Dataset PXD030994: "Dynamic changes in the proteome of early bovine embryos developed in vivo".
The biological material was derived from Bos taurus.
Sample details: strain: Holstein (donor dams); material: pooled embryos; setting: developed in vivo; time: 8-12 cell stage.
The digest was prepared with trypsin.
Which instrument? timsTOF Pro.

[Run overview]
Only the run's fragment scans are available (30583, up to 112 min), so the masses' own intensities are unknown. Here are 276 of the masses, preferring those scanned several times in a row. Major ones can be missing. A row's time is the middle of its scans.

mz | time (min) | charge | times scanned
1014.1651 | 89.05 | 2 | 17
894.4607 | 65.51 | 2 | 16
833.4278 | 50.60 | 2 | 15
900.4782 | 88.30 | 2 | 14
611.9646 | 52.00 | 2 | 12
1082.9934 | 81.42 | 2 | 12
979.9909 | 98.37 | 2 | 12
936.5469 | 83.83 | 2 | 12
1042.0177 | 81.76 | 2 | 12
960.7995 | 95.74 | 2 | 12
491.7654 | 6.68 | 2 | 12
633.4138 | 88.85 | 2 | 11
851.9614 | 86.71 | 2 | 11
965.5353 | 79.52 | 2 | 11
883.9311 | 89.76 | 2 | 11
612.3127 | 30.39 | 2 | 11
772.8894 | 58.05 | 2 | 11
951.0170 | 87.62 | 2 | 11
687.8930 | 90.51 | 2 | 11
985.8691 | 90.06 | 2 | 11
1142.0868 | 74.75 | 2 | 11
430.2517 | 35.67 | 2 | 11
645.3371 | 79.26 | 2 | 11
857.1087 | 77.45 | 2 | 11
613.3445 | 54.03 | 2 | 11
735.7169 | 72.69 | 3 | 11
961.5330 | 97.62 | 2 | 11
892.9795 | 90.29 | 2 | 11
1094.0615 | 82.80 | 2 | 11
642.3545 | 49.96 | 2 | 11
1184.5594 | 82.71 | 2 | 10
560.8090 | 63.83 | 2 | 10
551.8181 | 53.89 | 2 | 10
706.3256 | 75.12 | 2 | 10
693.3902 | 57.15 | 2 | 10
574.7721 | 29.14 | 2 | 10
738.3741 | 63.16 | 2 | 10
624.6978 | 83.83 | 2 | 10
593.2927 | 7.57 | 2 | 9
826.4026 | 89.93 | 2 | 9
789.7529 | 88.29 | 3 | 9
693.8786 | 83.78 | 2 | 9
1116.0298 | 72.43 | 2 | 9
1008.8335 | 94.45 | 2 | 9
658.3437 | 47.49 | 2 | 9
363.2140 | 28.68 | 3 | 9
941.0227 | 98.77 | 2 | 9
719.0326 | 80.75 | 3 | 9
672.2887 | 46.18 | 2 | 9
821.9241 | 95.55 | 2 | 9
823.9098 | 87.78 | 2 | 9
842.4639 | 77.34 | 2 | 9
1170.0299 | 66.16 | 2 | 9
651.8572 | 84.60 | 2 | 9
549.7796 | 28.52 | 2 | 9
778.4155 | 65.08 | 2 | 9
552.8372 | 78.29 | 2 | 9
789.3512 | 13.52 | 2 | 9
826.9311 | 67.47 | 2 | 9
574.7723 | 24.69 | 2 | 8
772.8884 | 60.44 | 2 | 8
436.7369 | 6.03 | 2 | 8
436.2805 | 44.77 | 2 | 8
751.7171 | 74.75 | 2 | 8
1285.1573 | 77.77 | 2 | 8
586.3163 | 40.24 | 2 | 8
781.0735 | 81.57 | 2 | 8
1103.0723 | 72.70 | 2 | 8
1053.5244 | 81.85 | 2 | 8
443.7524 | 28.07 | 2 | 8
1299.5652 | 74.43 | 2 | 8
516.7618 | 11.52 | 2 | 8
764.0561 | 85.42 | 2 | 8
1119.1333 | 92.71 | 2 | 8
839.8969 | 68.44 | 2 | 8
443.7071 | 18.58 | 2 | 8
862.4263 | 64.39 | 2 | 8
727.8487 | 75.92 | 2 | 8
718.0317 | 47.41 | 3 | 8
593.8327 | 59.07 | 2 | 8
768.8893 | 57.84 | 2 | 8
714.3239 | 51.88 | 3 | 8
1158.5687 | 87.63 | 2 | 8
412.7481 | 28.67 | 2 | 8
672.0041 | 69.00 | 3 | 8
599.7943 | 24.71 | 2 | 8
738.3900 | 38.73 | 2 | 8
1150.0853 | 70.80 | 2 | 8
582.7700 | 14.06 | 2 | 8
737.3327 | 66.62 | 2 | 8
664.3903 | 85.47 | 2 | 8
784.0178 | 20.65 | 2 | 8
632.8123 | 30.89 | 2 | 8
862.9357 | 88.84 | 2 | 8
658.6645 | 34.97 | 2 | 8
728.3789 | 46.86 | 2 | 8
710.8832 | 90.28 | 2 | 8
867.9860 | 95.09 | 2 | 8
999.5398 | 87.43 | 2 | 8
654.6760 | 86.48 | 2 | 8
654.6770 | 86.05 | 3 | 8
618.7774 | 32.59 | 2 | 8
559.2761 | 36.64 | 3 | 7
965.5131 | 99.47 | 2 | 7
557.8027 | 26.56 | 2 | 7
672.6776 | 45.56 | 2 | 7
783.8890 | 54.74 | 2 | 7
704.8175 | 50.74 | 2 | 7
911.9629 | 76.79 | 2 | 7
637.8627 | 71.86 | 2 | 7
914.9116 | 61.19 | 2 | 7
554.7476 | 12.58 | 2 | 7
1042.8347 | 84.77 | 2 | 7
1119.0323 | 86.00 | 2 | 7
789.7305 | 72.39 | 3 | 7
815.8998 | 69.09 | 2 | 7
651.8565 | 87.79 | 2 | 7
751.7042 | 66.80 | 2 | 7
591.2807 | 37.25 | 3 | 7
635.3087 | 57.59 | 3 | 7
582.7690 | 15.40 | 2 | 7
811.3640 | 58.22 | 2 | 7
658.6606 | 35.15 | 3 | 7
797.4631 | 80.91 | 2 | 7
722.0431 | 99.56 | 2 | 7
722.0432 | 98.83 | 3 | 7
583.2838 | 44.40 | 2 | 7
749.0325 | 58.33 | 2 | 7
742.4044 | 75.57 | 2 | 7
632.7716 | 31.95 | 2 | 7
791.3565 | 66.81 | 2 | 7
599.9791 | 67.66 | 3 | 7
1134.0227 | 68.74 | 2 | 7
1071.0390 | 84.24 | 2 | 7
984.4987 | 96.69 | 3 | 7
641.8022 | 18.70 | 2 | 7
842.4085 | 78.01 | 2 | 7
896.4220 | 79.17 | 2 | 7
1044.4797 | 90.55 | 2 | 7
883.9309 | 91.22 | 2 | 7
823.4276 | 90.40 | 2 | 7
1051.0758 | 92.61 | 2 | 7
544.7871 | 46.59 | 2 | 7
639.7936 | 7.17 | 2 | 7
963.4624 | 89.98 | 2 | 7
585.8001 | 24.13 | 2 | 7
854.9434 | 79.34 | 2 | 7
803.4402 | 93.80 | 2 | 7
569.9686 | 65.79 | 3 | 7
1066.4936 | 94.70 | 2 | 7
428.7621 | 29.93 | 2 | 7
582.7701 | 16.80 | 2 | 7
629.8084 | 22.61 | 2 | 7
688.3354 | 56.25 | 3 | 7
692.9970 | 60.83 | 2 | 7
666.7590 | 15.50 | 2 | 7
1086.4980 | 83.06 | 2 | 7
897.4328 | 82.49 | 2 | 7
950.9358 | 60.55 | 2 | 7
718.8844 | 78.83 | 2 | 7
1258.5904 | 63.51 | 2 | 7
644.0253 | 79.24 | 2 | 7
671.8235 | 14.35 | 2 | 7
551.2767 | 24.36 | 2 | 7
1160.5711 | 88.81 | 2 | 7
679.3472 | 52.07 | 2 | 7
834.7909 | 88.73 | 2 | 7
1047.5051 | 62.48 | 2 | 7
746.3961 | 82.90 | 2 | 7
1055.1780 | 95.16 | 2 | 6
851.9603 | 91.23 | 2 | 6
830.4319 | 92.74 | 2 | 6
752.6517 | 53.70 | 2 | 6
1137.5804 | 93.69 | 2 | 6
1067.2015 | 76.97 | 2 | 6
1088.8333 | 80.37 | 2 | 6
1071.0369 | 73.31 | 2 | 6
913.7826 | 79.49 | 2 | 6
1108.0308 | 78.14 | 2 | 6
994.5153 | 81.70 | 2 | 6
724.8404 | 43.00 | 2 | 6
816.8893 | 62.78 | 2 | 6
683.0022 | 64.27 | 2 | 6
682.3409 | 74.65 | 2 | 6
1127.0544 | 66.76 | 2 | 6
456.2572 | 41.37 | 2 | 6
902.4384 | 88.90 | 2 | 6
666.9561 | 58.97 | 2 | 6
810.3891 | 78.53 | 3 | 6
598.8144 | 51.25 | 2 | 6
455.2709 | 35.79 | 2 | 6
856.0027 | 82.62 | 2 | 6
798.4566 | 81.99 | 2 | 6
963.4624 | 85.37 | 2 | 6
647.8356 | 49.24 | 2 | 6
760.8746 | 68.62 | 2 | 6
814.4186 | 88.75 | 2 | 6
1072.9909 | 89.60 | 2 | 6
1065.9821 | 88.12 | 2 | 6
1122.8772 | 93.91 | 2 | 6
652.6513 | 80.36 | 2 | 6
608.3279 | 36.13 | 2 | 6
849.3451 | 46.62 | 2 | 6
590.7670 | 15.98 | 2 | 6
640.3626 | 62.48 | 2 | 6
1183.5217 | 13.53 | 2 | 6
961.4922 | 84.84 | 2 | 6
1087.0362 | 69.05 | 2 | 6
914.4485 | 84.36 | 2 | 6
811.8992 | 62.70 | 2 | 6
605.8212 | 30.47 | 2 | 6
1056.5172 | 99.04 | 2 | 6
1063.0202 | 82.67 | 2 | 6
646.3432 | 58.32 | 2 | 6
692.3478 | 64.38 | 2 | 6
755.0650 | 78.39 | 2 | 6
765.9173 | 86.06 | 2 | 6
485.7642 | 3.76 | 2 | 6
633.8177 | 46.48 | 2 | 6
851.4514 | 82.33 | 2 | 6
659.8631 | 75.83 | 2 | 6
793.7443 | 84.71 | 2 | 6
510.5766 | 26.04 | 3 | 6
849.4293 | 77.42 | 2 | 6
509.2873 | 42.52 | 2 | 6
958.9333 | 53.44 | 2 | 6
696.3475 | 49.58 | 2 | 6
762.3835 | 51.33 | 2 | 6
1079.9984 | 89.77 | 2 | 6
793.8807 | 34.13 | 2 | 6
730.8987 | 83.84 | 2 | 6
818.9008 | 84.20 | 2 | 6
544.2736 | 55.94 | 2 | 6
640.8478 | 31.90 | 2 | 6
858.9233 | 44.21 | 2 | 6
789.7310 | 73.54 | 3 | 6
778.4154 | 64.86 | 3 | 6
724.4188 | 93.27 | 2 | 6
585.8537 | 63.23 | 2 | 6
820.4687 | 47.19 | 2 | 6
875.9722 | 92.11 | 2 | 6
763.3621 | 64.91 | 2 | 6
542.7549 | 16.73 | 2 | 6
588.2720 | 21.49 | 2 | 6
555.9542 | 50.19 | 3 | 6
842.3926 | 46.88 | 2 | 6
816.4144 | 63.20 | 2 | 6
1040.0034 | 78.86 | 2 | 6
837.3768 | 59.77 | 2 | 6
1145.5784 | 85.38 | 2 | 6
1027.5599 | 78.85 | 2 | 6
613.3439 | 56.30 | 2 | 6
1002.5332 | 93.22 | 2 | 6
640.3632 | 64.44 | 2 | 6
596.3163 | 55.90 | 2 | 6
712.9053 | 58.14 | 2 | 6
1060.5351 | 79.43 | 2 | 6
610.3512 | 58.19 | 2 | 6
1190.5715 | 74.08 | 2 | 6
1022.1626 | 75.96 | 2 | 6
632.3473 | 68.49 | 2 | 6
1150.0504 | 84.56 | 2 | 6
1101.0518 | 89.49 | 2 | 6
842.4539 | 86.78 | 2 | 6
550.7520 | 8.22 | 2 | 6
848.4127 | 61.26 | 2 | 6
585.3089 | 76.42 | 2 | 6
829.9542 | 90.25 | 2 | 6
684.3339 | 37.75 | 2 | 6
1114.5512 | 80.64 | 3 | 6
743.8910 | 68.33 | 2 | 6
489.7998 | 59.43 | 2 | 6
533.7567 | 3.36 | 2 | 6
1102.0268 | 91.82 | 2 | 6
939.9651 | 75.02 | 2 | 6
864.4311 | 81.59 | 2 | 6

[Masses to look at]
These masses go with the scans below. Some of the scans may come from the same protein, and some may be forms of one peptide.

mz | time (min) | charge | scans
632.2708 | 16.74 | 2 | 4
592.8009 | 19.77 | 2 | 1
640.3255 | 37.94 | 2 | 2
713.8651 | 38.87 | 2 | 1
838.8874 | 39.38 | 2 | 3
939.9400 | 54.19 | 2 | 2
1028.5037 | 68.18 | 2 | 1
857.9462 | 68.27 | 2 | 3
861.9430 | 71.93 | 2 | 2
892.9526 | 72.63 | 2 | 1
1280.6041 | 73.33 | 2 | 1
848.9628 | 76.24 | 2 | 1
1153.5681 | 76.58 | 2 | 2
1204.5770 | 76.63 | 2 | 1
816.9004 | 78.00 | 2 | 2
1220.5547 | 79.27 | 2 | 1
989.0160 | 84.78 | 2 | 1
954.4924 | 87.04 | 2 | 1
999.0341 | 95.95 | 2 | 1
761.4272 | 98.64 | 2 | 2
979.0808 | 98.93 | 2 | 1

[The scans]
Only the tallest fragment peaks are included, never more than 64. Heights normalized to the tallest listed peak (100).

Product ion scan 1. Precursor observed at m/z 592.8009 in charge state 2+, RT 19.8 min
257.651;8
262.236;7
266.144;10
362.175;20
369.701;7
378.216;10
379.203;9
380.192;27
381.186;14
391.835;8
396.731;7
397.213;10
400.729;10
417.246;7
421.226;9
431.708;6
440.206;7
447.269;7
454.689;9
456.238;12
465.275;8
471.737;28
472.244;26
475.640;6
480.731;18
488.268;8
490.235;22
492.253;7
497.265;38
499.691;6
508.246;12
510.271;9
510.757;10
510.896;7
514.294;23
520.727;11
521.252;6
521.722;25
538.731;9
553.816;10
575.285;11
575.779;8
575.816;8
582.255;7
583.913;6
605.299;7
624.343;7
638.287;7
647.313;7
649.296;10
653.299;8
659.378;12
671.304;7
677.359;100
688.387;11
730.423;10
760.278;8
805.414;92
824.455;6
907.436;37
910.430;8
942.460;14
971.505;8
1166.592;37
Possible peptides: {"ELHQYPLER": "99%"}
From: [F-actin]-monooxygenase MICAL2 (MICAL2, F1MF74)
Fragment matches: 417.246: y3 +LER | 514.294: y4 +P | 257.651: y4++ | 677.359: y5 +Y | 805.414: y6 +Q | 942.460: y7 +H | 471.737: y7++ | 380.192: b3 +ELH | 508.246: b4 +Q | 671.304: b5 +Y | 497.265: y4-NH3 | 362.175: b3-H2O | 490.235: b4-H2O | 653.299: b5-H2O | 379.203: int. LHQ

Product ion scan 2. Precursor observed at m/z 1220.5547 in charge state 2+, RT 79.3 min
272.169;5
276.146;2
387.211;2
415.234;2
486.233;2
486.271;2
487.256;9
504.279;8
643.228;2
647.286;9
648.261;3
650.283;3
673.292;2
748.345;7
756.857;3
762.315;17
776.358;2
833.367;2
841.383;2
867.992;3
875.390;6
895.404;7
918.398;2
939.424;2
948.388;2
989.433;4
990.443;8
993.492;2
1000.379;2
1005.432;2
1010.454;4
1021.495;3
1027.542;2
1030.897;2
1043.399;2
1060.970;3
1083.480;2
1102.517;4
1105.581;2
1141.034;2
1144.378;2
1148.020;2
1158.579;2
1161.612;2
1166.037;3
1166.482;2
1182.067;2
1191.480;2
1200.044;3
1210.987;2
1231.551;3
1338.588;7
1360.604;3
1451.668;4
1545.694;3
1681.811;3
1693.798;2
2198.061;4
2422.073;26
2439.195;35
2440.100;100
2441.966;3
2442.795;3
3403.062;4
Possible peptides: {"TAFLAEDFNAEEINLDC[Carbamidomethyl]TNPR": "99%"}
From: Rab-like protein 3 (RABL3, Q32LJ6)
Fragment matches: 272.169: y2 +PR | 487.256: y4 +TN | 647.286: y5 +C[Carbamidomethyl] | 762.315: y6 +D | 875.390: y7 +L | 989.433: y8 +N | 1102.517: y9 +I | 1231.551: y10 +E | 1360.604: y11 +E | 1545.694: y13 +NA | 1060.970: y18++ | 504.279: b5 | 748.345: b7 +ED | 895.404: b8 +F | 1338.588: b12 | 1451.668: b13 +I | 415.234: b4-H2O | 486.271: b5-H2O

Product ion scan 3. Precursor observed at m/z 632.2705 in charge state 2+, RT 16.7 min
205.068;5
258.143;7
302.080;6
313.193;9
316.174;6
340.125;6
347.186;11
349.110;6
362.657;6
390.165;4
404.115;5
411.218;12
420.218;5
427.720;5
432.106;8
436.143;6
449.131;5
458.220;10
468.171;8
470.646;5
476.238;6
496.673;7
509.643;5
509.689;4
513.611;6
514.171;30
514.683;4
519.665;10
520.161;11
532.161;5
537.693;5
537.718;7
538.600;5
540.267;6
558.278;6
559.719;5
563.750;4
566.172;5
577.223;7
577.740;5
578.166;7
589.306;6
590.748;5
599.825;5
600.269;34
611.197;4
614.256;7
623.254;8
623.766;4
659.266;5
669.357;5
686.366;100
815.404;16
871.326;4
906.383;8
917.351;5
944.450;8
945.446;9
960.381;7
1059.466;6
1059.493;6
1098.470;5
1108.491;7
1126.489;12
Possible peptides: {"M[Oxidation]GDEEPLEAEK": "99%"}
From: Paralemmin 3 (PALM3, A0A3Q1LZW1)
Fragment matches: 347.186: y3 +AEK | 476.238: y4 +E | 589.306: y5 +L | 686.366: y6 +P | 815.404: y7 +E | 944.450: y8 +E | 1059.493: y9 +D | 205.068: b2 +M[Oxidation]G | 449.131: b4 +DE | 578.166: b5 +E | 917.351: b8 +PLE | 258.143: y2-H2O | 458.220: y4-H2O | 669.357: y6-NH3 | 1098.470: y10-H2O | 302.080: b3-H2O | 514.171: b5-CH4SO | 600.269: parent-CH4SO++ | 623.254: parent-H2O++ | 623.766: parent-NH3++ | 411.218: int. PLEA | 540.267: int. PLEAE | 945.446: y8 M+1

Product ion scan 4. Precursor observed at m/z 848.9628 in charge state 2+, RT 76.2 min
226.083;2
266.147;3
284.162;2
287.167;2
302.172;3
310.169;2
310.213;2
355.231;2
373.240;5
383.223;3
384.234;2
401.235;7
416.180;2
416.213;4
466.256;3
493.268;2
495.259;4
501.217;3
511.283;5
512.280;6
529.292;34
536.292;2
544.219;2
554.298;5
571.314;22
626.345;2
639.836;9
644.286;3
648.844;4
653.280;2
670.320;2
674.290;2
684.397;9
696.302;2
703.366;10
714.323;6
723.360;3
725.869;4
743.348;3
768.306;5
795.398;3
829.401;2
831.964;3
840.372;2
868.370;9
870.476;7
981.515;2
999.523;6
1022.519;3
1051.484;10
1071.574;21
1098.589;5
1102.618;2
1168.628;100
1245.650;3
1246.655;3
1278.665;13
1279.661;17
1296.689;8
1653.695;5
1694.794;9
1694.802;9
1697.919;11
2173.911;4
Possible peptides: {"ITSVQPPTGLQEWLK": "90%"}
From: F-box/WD repeat-containing protein 7 (FBXW7, F1MNN4)
Fragment matches: 703.366: y5 | 1071.574: y9 | 536.292: y9++ | 1168.628: y10 +P | 1296.689: y11 +Q | 648.844: y11++ | 302.172: b3 +ITS | 401.235: b4 +V | 529.292: b5 +Q | 626.345: b6 +P | 1278.665: y11-H2O | 1279.661: y11-NH3 | 639.836: y11-H2O++ | 284.162: b3-H2O | 383.223: b4-H2O | 511.283: b5-H2O | 373.240: a4 | 416.213: int. TSVQ
Likely co-fragmented peptide: NSSYFVEWIPNNVK (2+), giving 571.314: y5 | 684.397: y6 | 870.476: y7 | 999.523: y8 | 1098.589: y9 | 1245.650: y10

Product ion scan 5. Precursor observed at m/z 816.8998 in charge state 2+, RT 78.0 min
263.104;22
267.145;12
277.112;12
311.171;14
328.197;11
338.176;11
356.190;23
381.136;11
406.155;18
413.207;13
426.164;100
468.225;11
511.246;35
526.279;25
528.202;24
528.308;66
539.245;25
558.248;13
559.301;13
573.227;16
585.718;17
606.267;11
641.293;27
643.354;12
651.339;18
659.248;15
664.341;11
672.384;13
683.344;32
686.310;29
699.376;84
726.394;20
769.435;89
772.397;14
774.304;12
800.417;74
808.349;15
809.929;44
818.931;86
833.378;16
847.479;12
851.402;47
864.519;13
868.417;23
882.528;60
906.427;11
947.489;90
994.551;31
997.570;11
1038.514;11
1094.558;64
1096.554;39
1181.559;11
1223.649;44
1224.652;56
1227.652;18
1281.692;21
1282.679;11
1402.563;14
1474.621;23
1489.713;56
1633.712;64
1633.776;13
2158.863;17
Possible peptides: {"FDYIFFTGNPQVGK": "99%"}
From: Aldehyde dehydrogenase family 3 member B1 (ALDH3B1, Q1JPA0)
Fragment matches: 528.308: y5 | 699.376: y7 +GN | 800.417: y8 +T | 947.489: y9 +F | 1094.558: y10 +F | 263.104: b2 +FD | 426.164: b3 +Y | 539.245: b4 +I | 686.310: b5 +F | 833.378: b6 +F

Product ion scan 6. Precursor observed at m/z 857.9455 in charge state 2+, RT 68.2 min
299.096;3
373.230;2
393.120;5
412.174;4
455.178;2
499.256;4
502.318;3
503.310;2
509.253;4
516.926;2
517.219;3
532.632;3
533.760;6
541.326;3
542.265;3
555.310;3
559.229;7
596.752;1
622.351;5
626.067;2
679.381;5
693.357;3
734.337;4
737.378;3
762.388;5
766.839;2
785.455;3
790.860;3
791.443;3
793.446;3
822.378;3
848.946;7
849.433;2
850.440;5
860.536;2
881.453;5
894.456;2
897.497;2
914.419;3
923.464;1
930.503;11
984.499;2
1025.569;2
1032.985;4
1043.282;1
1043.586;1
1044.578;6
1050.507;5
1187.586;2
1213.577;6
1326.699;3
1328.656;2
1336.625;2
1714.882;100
Possible peptides: {"IEDNSLLHQYLEIK": "99%"}
From: Glomulin, FKBP associated protein (GLMN, E1BA27)
Fragment matches: 502.318: y4 | 793.446: y6 +QY | 930.503: y7 +H | 1043.586: y8 +L | 622.351: y10++ +SL | 679.381: y11++ +N | 559.229: b5 | 1050.507: b9 | 1213.577: b10 +Y | 1025.569: y8-H2O | 455.178: b4-NH3 | 848.946: parent-H2O++ | 849.433: parent-NH3++ | 1714.882: parent | 542.265: int. LHQY

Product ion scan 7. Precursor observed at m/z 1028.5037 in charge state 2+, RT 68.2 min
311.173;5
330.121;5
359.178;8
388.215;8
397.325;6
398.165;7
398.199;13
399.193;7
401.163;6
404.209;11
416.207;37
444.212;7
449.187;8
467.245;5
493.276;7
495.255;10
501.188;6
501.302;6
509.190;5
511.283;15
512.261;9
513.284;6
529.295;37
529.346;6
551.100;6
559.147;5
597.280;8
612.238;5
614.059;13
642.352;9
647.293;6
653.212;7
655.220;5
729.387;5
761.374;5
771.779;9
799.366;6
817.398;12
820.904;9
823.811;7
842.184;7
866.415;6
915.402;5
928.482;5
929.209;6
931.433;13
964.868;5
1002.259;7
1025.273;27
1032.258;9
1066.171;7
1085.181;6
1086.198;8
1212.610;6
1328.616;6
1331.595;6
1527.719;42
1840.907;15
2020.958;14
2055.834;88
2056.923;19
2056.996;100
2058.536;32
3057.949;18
Possible peptides: {"TNSLLPVDDAVNGLNEEQK": "90%"}
From: Isovaleryl-CoA dehydrogenase, mitochondrial (IVD, Q3SZI8)
Fragment matches: 404.209: y3 +EQK | 647.293: y5 +NE | 817.398: y7 +GL | 931.433: y8 +N | 1331.595: y12 | 1527.719: y14 +PV | 820.904: y15++ +L | 1840.907: y17 +SL | 416.207: b4 | 529.295: b5 +L | 398.199: b4-H2O | 511.283: b5-H2O | 512.261: b5-NH3 | 388.215: a4 | 501.302: a5 | 399.193: int. NGLN | 401.163: int. VDDA | 501.188: int. NEEQ | 597.280: int. PVDDAV

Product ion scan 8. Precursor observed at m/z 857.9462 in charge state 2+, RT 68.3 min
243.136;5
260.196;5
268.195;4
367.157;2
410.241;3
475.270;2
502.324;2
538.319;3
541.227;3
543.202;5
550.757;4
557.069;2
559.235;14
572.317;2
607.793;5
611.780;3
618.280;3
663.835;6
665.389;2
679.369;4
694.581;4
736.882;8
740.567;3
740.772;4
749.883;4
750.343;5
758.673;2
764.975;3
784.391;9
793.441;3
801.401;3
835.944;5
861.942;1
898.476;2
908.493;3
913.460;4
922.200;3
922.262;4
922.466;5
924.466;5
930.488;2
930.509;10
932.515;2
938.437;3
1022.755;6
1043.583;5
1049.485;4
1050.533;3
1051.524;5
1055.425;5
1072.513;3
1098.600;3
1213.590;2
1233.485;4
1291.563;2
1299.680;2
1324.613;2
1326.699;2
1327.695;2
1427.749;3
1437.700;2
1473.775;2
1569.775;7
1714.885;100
The same precursor as scan 6 and at about the same time. Shared peaks include scan 6's b5, b10, y4, y6, y7, y8 and y11++.
Possible peptides: {"IEDNSLLHQYLEIK": "99%"}
From: Glomulin, FKBP associated protein (GLMN, E1BA27)
Fragment matches: 260.196: y2 +IK | 502.324: y4 +LE | 665.389: y5 +Y | 793.441: y6 +Q | 930.509: y7 +H | 1043.583: y8 +L | 679.369: y11++ +NSL | 736.882: y12++ +D | 801.401: y13++ +E | 243.136: b2 +IE | 559.235: b5 +DNS | 922.466: b8 +LLH | 1050.533: b9 +Q | 1213.590: b10 +Y | 663.835: b11++ +L | 913.460: y7-NH3 | 541.227: b5-H2O | 1437.700: b12-H2O

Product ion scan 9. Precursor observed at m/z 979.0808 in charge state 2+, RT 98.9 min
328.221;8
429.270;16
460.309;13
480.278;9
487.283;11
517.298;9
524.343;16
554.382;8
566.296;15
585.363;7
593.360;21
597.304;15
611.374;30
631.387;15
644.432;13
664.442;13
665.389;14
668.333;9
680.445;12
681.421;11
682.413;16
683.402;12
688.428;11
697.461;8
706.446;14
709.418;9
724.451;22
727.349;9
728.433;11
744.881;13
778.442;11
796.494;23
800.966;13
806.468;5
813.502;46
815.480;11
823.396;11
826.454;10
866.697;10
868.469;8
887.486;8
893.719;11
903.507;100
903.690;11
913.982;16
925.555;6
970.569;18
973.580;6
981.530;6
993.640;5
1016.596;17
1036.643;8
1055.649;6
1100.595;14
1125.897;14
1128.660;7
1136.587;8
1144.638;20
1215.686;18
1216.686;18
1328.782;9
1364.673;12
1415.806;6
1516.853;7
Possible peptides: {"ITLITSLAQLTDNLTVLK": "99%"}
From: E3 ubiquitin-protein ligase TRIM32 (TRIM32, F6RLZ6)
Fragment matches: 460.309: y4 | 903.507: y8 | 1016.596: y9 +L | 1144.638: y10 +Q | 1215.686: y11 +A | 1328.782: y12 +L | 1415.806: y13 +S | 1516.853: y14 +T | 815.480: y15++ +I | 328.221: b3 +ITL | 813.502: b8 | 806.468: y15-H2O++ | 524.343: b5-H2O | 611.374: b6-H2O | 724.451: b7-H2O | 1036.643: b10-H2O | 970.569: parent-NH3++ | 429.270: int. TLIT | 1216.686: y11 M+1

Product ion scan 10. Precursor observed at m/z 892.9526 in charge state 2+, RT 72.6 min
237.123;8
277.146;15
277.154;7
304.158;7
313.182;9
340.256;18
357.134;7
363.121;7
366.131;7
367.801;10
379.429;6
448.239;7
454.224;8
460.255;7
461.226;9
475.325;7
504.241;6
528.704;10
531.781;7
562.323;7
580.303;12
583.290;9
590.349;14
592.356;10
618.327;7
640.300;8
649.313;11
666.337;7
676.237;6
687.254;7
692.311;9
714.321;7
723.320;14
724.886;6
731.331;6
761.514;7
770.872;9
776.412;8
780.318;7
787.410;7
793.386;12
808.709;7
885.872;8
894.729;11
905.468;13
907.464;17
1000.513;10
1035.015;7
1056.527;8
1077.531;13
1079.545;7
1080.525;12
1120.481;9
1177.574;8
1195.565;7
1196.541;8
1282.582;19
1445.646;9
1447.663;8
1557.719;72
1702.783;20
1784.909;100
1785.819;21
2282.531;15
Possible peptides: {"LILYSDGDSLQYIER": "99%"}
From: Serine/threonine-protein kinase PLK1 (PLK1, Q2TA25)
Fragment matches: 304.158: y2 +ER | 580.303: y4 +YI | 1080.525: y9 | 1195.565: y10 +D | 1282.582: y11 +S | 1445.646: y12 +Y | 723.320: y12++ | 340.256: b3 +LIL | 590.349: b5 +YS | 1077.531: b10 | 714.321: y12-H2O++ | 770.872: y13-H2O++

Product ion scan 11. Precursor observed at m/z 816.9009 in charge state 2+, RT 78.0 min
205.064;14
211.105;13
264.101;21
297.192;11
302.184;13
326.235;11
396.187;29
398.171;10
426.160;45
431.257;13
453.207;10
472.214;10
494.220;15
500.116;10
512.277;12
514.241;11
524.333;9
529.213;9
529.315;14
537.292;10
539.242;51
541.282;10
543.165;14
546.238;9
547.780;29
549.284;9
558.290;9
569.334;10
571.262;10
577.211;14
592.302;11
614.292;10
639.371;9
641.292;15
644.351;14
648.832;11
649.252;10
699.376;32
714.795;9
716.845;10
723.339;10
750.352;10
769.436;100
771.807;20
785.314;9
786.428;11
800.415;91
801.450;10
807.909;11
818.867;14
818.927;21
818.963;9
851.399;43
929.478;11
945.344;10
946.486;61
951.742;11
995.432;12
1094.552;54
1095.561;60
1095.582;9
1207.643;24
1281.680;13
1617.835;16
The same precursor as scan 5 and at about the same time. Shared peaks include that scan's b3, b4, y7, y8 and y10.
Possible peptides: {"FDYIFFTGNPQVGK": "90%"}
From: Aldehyde dehydrogenase family 3 member B1 (ALDH3B1, Q1JPA0)
Fragment matches: 431.257: y4 | 699.376: y7 +GNP | 800.415: y8 +T | 1094.552: y10 +FF | 547.780: y10++ | 1207.643: y11 +I | 426.160: b3 +FDY | 539.242: b4 +I | 929.478: y9-H2O | 398.171: a3 | 807.909: parent-H2O++ | 396.187: int. FFT | 453.207: int. FFTG | 1095.561: y10 M+1

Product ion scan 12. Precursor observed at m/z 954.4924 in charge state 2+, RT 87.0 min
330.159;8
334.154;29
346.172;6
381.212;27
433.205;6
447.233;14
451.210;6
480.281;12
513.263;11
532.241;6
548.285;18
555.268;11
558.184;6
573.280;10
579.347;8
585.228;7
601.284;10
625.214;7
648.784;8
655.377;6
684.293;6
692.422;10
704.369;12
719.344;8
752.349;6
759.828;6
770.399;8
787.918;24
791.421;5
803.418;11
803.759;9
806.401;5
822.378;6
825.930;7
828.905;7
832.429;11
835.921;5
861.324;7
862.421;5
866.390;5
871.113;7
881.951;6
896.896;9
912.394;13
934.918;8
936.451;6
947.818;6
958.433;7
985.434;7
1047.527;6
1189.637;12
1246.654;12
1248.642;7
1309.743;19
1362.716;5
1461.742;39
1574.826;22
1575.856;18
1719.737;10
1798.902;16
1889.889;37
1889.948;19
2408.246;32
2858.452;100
Possible peptides: {"FWITNGPDADVLVVYAK": "99%"}
From: Isovaleryl-CoA dehydrogenase, mitochondrial (IVD, Q3SZI8)
Fragment matches: 381.212: y3 +YAK | 480.281: y4 +V | 579.347: y5 +V | 692.422: y6 +L | 1189.637: y11 | 1246.654: y12 +G | 1461.742: y14 +TN | 1574.826: y15 +I | 787.918: y15++ | 334.154: b2 +FW | 447.233: b3 +I | 548.285: b4 +T | 719.344: b6 +NG | 985.434: b9-NH3

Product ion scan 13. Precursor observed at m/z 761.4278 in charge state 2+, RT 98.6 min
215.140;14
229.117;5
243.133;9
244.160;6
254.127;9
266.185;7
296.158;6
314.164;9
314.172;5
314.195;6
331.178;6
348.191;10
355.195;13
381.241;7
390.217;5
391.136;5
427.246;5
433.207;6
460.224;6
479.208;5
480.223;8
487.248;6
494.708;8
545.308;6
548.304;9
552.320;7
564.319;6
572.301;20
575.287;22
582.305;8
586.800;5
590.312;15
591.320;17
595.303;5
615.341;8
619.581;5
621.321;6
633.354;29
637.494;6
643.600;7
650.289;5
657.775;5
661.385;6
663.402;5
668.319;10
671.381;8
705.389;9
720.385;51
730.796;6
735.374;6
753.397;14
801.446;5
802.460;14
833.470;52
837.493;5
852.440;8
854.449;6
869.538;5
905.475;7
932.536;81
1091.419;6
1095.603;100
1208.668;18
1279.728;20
Possible peptides: {"ELALYVLSFLEPK": "99%"}
From: F-box/WD repeat-containing protein 7 (FBXW7, F1MNN4)
Fragment matches: 244.160: y2 +PK | 633.354: y5 +FLE | 720.385: y6 +S | 833.470: y7 +L | 932.536: y8 +V | 1095.603: y9 +Y | 548.304: y9++ | 1208.668: y10 +L | 1279.728: y11 +A | 243.133: b2 +EL | 314.172: b3 +A | 427.246: b4 +L | 590.312: b5 +Y | 802.460: b7 +VL | 355.195: y3-H2O | 615.341: y5-H2O | 296.158: b3-H2O | 572.301: b5-H2O | 671.381: b6-H2O | 215.140: a2 | 348.191: int. ALY | 487.248: int. FLEP

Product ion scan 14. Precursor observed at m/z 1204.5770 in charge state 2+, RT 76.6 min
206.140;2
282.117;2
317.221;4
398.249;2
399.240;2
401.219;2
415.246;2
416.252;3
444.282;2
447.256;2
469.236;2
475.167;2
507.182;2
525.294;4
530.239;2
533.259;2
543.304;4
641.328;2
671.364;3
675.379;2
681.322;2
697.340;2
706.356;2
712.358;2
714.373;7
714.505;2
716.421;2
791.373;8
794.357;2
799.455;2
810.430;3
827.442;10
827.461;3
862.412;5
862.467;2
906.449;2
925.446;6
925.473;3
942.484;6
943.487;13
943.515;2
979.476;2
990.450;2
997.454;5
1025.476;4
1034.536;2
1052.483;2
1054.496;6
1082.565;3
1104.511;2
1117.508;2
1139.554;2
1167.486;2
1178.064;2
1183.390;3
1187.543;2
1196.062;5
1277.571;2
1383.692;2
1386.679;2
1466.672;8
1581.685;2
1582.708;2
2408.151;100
Possible peptides: {"TVTLQGNLDPC[Carbamidomethyl]ALYASEEEIGK": "90%"}
From: Uroporphyrinogen decarboxylase (UROD, A0AAA9RWR1)
Fragment matches: 317.221: y3 +IGK | 791.373: y7 | 862.412: y8 +A | 1025.476: y9 +Y | 1466.672: y13 | 1581.685: y14 +D | 997.454: y18++ | 1104.511: y20++ +TL | 415.246: b4 | 543.304: b5 +Q | 714.373: b7 +GN | 827.461: b8 +L | 942.484: b9 +D | 1383.692: b13 | 525.294: b5-H2O | 697.340: b7-NH3 | 810.430: b8-NH3 | 925.473: b9-NH3 | 1196.062: parent-NH3++ | 2408.151: parent | 475.167: int. SEEE

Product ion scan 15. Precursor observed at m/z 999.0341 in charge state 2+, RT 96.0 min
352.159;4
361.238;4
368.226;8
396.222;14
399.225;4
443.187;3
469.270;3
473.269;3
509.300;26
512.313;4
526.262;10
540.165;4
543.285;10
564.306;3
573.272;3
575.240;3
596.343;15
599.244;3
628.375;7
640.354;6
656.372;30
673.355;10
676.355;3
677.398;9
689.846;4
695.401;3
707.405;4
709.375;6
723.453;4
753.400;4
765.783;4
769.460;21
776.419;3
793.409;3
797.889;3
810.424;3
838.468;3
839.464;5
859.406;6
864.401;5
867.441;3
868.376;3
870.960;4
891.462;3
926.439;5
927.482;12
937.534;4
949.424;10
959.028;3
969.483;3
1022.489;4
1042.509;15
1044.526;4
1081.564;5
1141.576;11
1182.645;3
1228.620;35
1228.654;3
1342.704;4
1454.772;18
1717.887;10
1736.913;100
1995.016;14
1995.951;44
Possible peptides: {"FLPNALISVDFAANYLTK": "99%"}
From: Podocan (PODN, E1BHH6)
Fragment matches: 361.238: y3 +LTK | 709.375: y6 +ANY | 927.482: y8 +FA | 1042.509: y9 +D | 1141.576: y10 +V | 1228.620: y11 +S | 1454.772: y13 +LI | 1736.913: y16 +PNA | 543.285: b5 | 656.372: b6 +L | 769.460: b7 +I | 526.262: b5-NH3 | 838.468: b8-H2O | 839.464: b8-NH3 | 937.534: b9-H2O | 1342.704: b13-NH3 | 628.375: a6 | 396.222: int. LPNA | 509.300: int. PNALI

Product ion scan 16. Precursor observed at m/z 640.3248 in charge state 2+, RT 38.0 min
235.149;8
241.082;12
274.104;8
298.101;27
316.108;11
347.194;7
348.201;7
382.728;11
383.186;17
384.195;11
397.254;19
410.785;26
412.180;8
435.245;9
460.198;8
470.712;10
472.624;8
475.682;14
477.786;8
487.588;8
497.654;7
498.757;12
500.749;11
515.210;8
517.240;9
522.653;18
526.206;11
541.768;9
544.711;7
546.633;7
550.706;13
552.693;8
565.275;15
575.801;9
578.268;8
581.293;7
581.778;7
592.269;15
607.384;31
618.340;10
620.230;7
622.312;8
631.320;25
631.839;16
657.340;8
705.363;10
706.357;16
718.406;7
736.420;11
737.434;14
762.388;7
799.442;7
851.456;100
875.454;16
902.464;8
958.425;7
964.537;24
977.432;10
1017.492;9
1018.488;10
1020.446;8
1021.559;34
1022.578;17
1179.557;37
Possible peptides: {"EEGIDEPLHIK": "99%"}
From: F-box/WD repeat-containing protein 7 (FBXW7, F1MNN4)
Fragment matches: 397.254: y3 +HIK | 607.384: y5 +PL | 736.420: y6 +E | 851.456: y7 +D | 964.537: y8 +I | 1021.559: y9 +G | 575.801: y10++ +E | 316.108: b3 +EEG | 1020.446: b9 | 718.406: y6-H2O | 241.082: b2-H2O | 298.101: b3-H2O | 526.206: b5-H2O | 631.320: parent-H2O++ | 348.201: int. PLH

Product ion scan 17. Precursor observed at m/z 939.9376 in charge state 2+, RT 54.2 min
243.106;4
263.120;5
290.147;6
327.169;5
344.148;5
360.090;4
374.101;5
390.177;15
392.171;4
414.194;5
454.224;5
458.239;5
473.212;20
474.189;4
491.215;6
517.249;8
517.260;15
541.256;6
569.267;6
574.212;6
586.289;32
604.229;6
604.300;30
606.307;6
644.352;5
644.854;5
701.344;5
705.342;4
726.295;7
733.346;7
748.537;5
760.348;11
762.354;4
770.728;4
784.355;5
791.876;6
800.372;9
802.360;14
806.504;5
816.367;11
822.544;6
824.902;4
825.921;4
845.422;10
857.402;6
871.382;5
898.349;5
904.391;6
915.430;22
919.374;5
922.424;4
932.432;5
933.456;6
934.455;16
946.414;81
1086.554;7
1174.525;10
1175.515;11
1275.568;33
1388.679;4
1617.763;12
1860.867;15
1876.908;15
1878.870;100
Possible peptides: {"FNQTLTDIGENEGGIDR": "99%"}
From: 1,4-alpha-glucan-branching enzyme (GBE1, A0A3Q1MPG8)
Fragment matches: 290.147: y2 +DR | 517.260: y5 +GGI | 760.348: y7 +NE | 946.414: y9 +GE | 1174.525: y11 +DI | 1275.568: y12 +T | 1388.679: y13 +L | 1617.763: y15 +QT | 390.177: b3 +FNQ | 491.215: b4 +T | 604.300: b5 +L | 705.342: b6 +T | 933.456: b8 +DI | 871.382: y8-H2O | 800.372: y15-H2O++ | 857.402: y16-H2O++ | 473.212: b4-H2O | 474.189: b4-NH3 | 586.289: b5-H2O | 802.360: b7-H2O | 1878.870: parent | 243.106: int. NQ | 414.194: int. IGEN

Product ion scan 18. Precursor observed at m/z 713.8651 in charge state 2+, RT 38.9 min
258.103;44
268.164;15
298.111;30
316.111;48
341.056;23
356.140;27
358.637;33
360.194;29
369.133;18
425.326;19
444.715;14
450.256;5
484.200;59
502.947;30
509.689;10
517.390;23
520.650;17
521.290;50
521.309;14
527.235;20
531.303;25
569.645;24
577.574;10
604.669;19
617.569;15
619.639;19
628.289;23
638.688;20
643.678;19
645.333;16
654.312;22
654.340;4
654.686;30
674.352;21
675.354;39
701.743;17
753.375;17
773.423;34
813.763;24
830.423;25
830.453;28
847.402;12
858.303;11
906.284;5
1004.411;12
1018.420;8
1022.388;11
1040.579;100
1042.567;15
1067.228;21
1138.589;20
Possible peptides: {"AGEEPLGVGSVAAGGR": "90%"}
From: Histidine--tRNA ligase, cytoplasmic (HARS1, Q2KI84)
Fragment matches: 360.194: y4 | 674.352: y8 | 773.423: y9 +V | 830.453: y10 +G | 1040.579: y12 +PL | 484.200: b5 | 654.312: b7 +LG | 753.375: b8 +V | 1138.589: b13 | 369.133: b4-H2O | 268.164: int. PLG | 316.111: int. GEE

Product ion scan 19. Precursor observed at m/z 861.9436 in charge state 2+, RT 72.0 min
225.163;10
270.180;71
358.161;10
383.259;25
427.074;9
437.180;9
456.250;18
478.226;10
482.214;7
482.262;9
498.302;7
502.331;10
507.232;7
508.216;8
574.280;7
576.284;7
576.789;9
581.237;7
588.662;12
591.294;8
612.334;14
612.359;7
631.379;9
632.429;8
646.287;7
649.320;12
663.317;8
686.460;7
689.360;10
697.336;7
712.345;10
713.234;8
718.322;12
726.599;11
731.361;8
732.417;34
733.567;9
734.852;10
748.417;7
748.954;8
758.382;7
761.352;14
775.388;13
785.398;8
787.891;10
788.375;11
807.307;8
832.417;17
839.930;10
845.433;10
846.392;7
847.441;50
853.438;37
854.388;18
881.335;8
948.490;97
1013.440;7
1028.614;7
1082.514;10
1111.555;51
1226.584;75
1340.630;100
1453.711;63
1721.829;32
Possible peptides: {"GVIINDYTDTETLLR": "99%"}
From: [F-actin]-monooxygenase MICAL2 (MICAL2, F1MF74)
Fragment matches: 502.331: y4 | 631.379: y5 +E | 732.417: y6 +T | 847.441: y7 +D | 948.490: y8 +T | 1111.555: y9 +Y | 1226.584: y10 +D | 1340.630: y11 +N | 1453.711: y12 +I | 270.180: b3 +GVI | 383.259: b4 +I | 612.334: b6 +ND | 775.388: b7 +Y | 758.382: b7-NH3 | 853.438: parent-NH3++

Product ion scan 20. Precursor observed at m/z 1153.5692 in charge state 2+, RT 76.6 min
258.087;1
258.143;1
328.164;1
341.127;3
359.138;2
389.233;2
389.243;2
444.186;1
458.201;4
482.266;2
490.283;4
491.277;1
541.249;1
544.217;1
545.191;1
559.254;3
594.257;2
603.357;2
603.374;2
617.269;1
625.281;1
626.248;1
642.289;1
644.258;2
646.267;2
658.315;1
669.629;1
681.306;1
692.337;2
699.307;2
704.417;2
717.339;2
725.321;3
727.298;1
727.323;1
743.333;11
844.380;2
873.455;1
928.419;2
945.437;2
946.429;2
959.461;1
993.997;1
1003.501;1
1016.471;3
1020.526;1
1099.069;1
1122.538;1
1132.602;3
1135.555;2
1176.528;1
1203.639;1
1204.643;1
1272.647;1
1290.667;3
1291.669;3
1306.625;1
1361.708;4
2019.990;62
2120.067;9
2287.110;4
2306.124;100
Possible peptides: {"GEVPC[Carbamidomethyl]TVTTASALDEATLTELK": "99%"}
From: ATP synthase peripheral stalk subunit OSCP, mitochondrial (ATP5PO, P13621)
Fragment matches: 389.243: y3 +ELK | 490.283: y4 +T | 603.374: y5 +L | 704.417: y6 +T | 1132.602: y10 | 1203.639: y11 +A | 1290.667: y12 +S | 1361.708: y13 +A | 2120.067: y20 | 644.258: b6 | 743.333: b7 +V | 844.380: b8 +T | 945.437: b9 +T | 1016.471: b10 +A | 1272.647: y12-H2O | 873.455: y17-H2O++ | 626.248: b6-H2O | 725.321: b7-H2O | 258.143: a3 | 2306.124: parent | 1204.643: y11 M+1 | 1291.669: y12 M+1

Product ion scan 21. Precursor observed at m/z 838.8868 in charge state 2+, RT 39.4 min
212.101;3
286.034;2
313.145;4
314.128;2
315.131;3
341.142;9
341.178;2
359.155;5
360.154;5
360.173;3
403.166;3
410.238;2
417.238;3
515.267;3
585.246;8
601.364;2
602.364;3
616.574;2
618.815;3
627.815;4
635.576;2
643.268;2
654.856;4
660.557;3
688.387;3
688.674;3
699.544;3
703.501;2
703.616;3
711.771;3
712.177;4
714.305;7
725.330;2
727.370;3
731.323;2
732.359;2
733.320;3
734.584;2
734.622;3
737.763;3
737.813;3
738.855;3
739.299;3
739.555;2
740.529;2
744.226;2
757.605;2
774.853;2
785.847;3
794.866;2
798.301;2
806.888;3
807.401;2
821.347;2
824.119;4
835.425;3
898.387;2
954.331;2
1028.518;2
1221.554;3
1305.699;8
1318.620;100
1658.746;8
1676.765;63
Possible peptides: {"AGTEPEGAEM[Oxidation]SLALER": "99%"}
From: Paralemmin 3 (PALM3, A0A3Q1LZW1)
Fragment matches: 417.238: y3 +LER | 601.364: y5 +LA | 688.387: y6 +S | 835.425: y7 +M[Oxidation] | 1221.554: y11 | 1318.620: y12 +P | 774.853: y14++ +TE | 359.155: b4 | 585.246: b6 +PE | 794.866: y15-NH3++ | 212.101: b3-H2O | 341.142: b4-H2O | 806.888: parent-CH4SO++ | 1676.765: parent

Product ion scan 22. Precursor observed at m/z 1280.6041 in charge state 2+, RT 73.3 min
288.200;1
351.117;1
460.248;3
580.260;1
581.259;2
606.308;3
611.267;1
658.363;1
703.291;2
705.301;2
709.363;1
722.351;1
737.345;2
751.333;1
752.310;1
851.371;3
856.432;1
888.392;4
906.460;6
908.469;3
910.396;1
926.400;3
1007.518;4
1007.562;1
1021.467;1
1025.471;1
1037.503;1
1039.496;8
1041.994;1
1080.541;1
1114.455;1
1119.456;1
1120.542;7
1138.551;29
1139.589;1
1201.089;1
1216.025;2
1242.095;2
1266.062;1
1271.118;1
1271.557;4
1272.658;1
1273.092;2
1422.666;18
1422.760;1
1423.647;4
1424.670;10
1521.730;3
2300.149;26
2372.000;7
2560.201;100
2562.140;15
Possible peptides: {"VSEYTSTTGLVPC[Carbamidomethyl]SATPTTFGDLR": "90%"}
From: F-box/WD repeat-containing protein 7 (FBXW7, F1MNN4)
Fragment matches: 288.200: y2 +LR | 460.248: y4 +GD | 906.460: y8 | 1007.518: y9 +T | 1422.666: y13 | 1521.730: y14 +V | 580.260: b5 | 926.400: b9 | 1039.496: b10 +L | 1138.551: b11 +V | 851.371: b8-H2O | 1021.467: b10-H2O | 1120.542: b11-H2O | 2560.201: parent

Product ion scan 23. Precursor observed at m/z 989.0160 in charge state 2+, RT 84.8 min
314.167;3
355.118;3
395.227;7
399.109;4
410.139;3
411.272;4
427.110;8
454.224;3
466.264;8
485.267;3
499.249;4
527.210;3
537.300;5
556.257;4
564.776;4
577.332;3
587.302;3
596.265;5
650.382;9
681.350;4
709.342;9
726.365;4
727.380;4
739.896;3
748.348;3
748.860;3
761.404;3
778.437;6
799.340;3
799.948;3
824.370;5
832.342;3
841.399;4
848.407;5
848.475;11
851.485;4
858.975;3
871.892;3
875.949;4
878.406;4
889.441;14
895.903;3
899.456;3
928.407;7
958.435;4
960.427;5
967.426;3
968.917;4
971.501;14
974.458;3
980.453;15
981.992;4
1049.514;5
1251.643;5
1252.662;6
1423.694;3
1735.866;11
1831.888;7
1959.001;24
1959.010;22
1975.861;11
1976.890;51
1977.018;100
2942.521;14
Possible peptides: {"QLQENLDSTVAQLAAFTK": "99%"}
From: Golgin B1 (GOLGB1, A0AAA9SMB5)
Fragment matches: 395.227: y3 +FTK | 466.264: y4 +A | 537.300: y5 +A | 650.382: y6 +L | 778.437: y7 +Q | 1251.643: y12 | 739.896: y14++ +NL | 1735.866: y16 +QE | 499.249: b4 | 726.365: b6 +NL | 841.399: b7 +D | 761.404: y7-NH3 | 596.265: b5-NH3 | 709.342: b6-NH3 | 824.370: b7-NH3 | 1423.694: b13-NH3 | 1977.018: parent

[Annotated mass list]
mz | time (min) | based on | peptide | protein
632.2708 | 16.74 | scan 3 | M[Oxidation]GDEEPLEAEK | PALM3
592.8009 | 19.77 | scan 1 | ELHQYPLER | MICAL2
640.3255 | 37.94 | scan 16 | EEGIDEPLHIK | FBXW7
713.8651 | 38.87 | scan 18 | AGEEPLGVGSVAAGGR | HARS1
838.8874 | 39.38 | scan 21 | AGTEPEGAEM[Oxidation]SLALER | PALM3
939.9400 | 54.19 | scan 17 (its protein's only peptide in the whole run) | FNQTLTDIGENEGGIDR | GBE1 (rests on one peptide)
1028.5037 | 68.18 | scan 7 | TNSLLPVDDAVNGLNEEQK | IVD
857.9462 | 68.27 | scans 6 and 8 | IEDNSLLHQYLEIK | GLMN
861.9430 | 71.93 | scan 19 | GVIINDYTDTETLLR | MICAL2
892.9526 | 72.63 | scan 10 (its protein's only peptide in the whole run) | LILYSDGDSLQYIER | PLK1 (rests on one peptide)
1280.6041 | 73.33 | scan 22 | VSEYTSTTGLVPC[Carbamidomethyl]SATPTTFGDLR | FBXW7
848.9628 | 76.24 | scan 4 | ITSVQPPTGLQEWLK | FBXW7
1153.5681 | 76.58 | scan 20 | GEVPC[Carbamidomethyl]TVTTASALDEATLTELK | ATP5PO
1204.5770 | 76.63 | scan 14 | TVTLQGNLDPC[Carbamidomethyl]ALYASEEEIGK | UROD
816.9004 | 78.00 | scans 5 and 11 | FDYIFFTGNPQVGK | ALDH3B1
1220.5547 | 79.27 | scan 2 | TAFLAEDFNAEEINLDC[Carbamidomethyl]TNPR | RABL3
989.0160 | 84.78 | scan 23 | QLQENLDSTVAQLAAFTK | GOLGB1
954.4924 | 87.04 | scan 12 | FWITNGPDADVLVVYAK | IVD
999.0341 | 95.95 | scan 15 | FLPNALISVDFAANYLTK | PODN
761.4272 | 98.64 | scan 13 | ELALYVLSFLEPK | FBXW7
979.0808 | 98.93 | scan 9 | ITLITSLAQLTDNLTVLK | TRIM32

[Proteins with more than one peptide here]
- Scans 1 and 19: 2 peptides of [F-actin]-monooxygenase MICAL2 (MICAL2, F1MF74). These scans cover residues 312-326 and 492-500 of its 1865 residues.
- Scans 3 and 21: 2 peptides of Paralemmin 3 (PALM3, A0A3Q1LZW1). These scans cover residues 425-440 and 546-556 of its 762 residues.
- Scans 4, 13, 16 and 22: 4 peptides of F-box/WD repeat-containing protein 7 (FBXW7, F1MNN4). These scans cover residues 189-212, 224-238, 286-298 and 326-336 of its 706 residues.
- Scans 7 and 12: 2 peptides of Isovaleryl-CoA dehydrogenase, mitochondrial (IVD, Q3SZI8). These scans cover residues 32-50 and 197-213 of its 426 residues.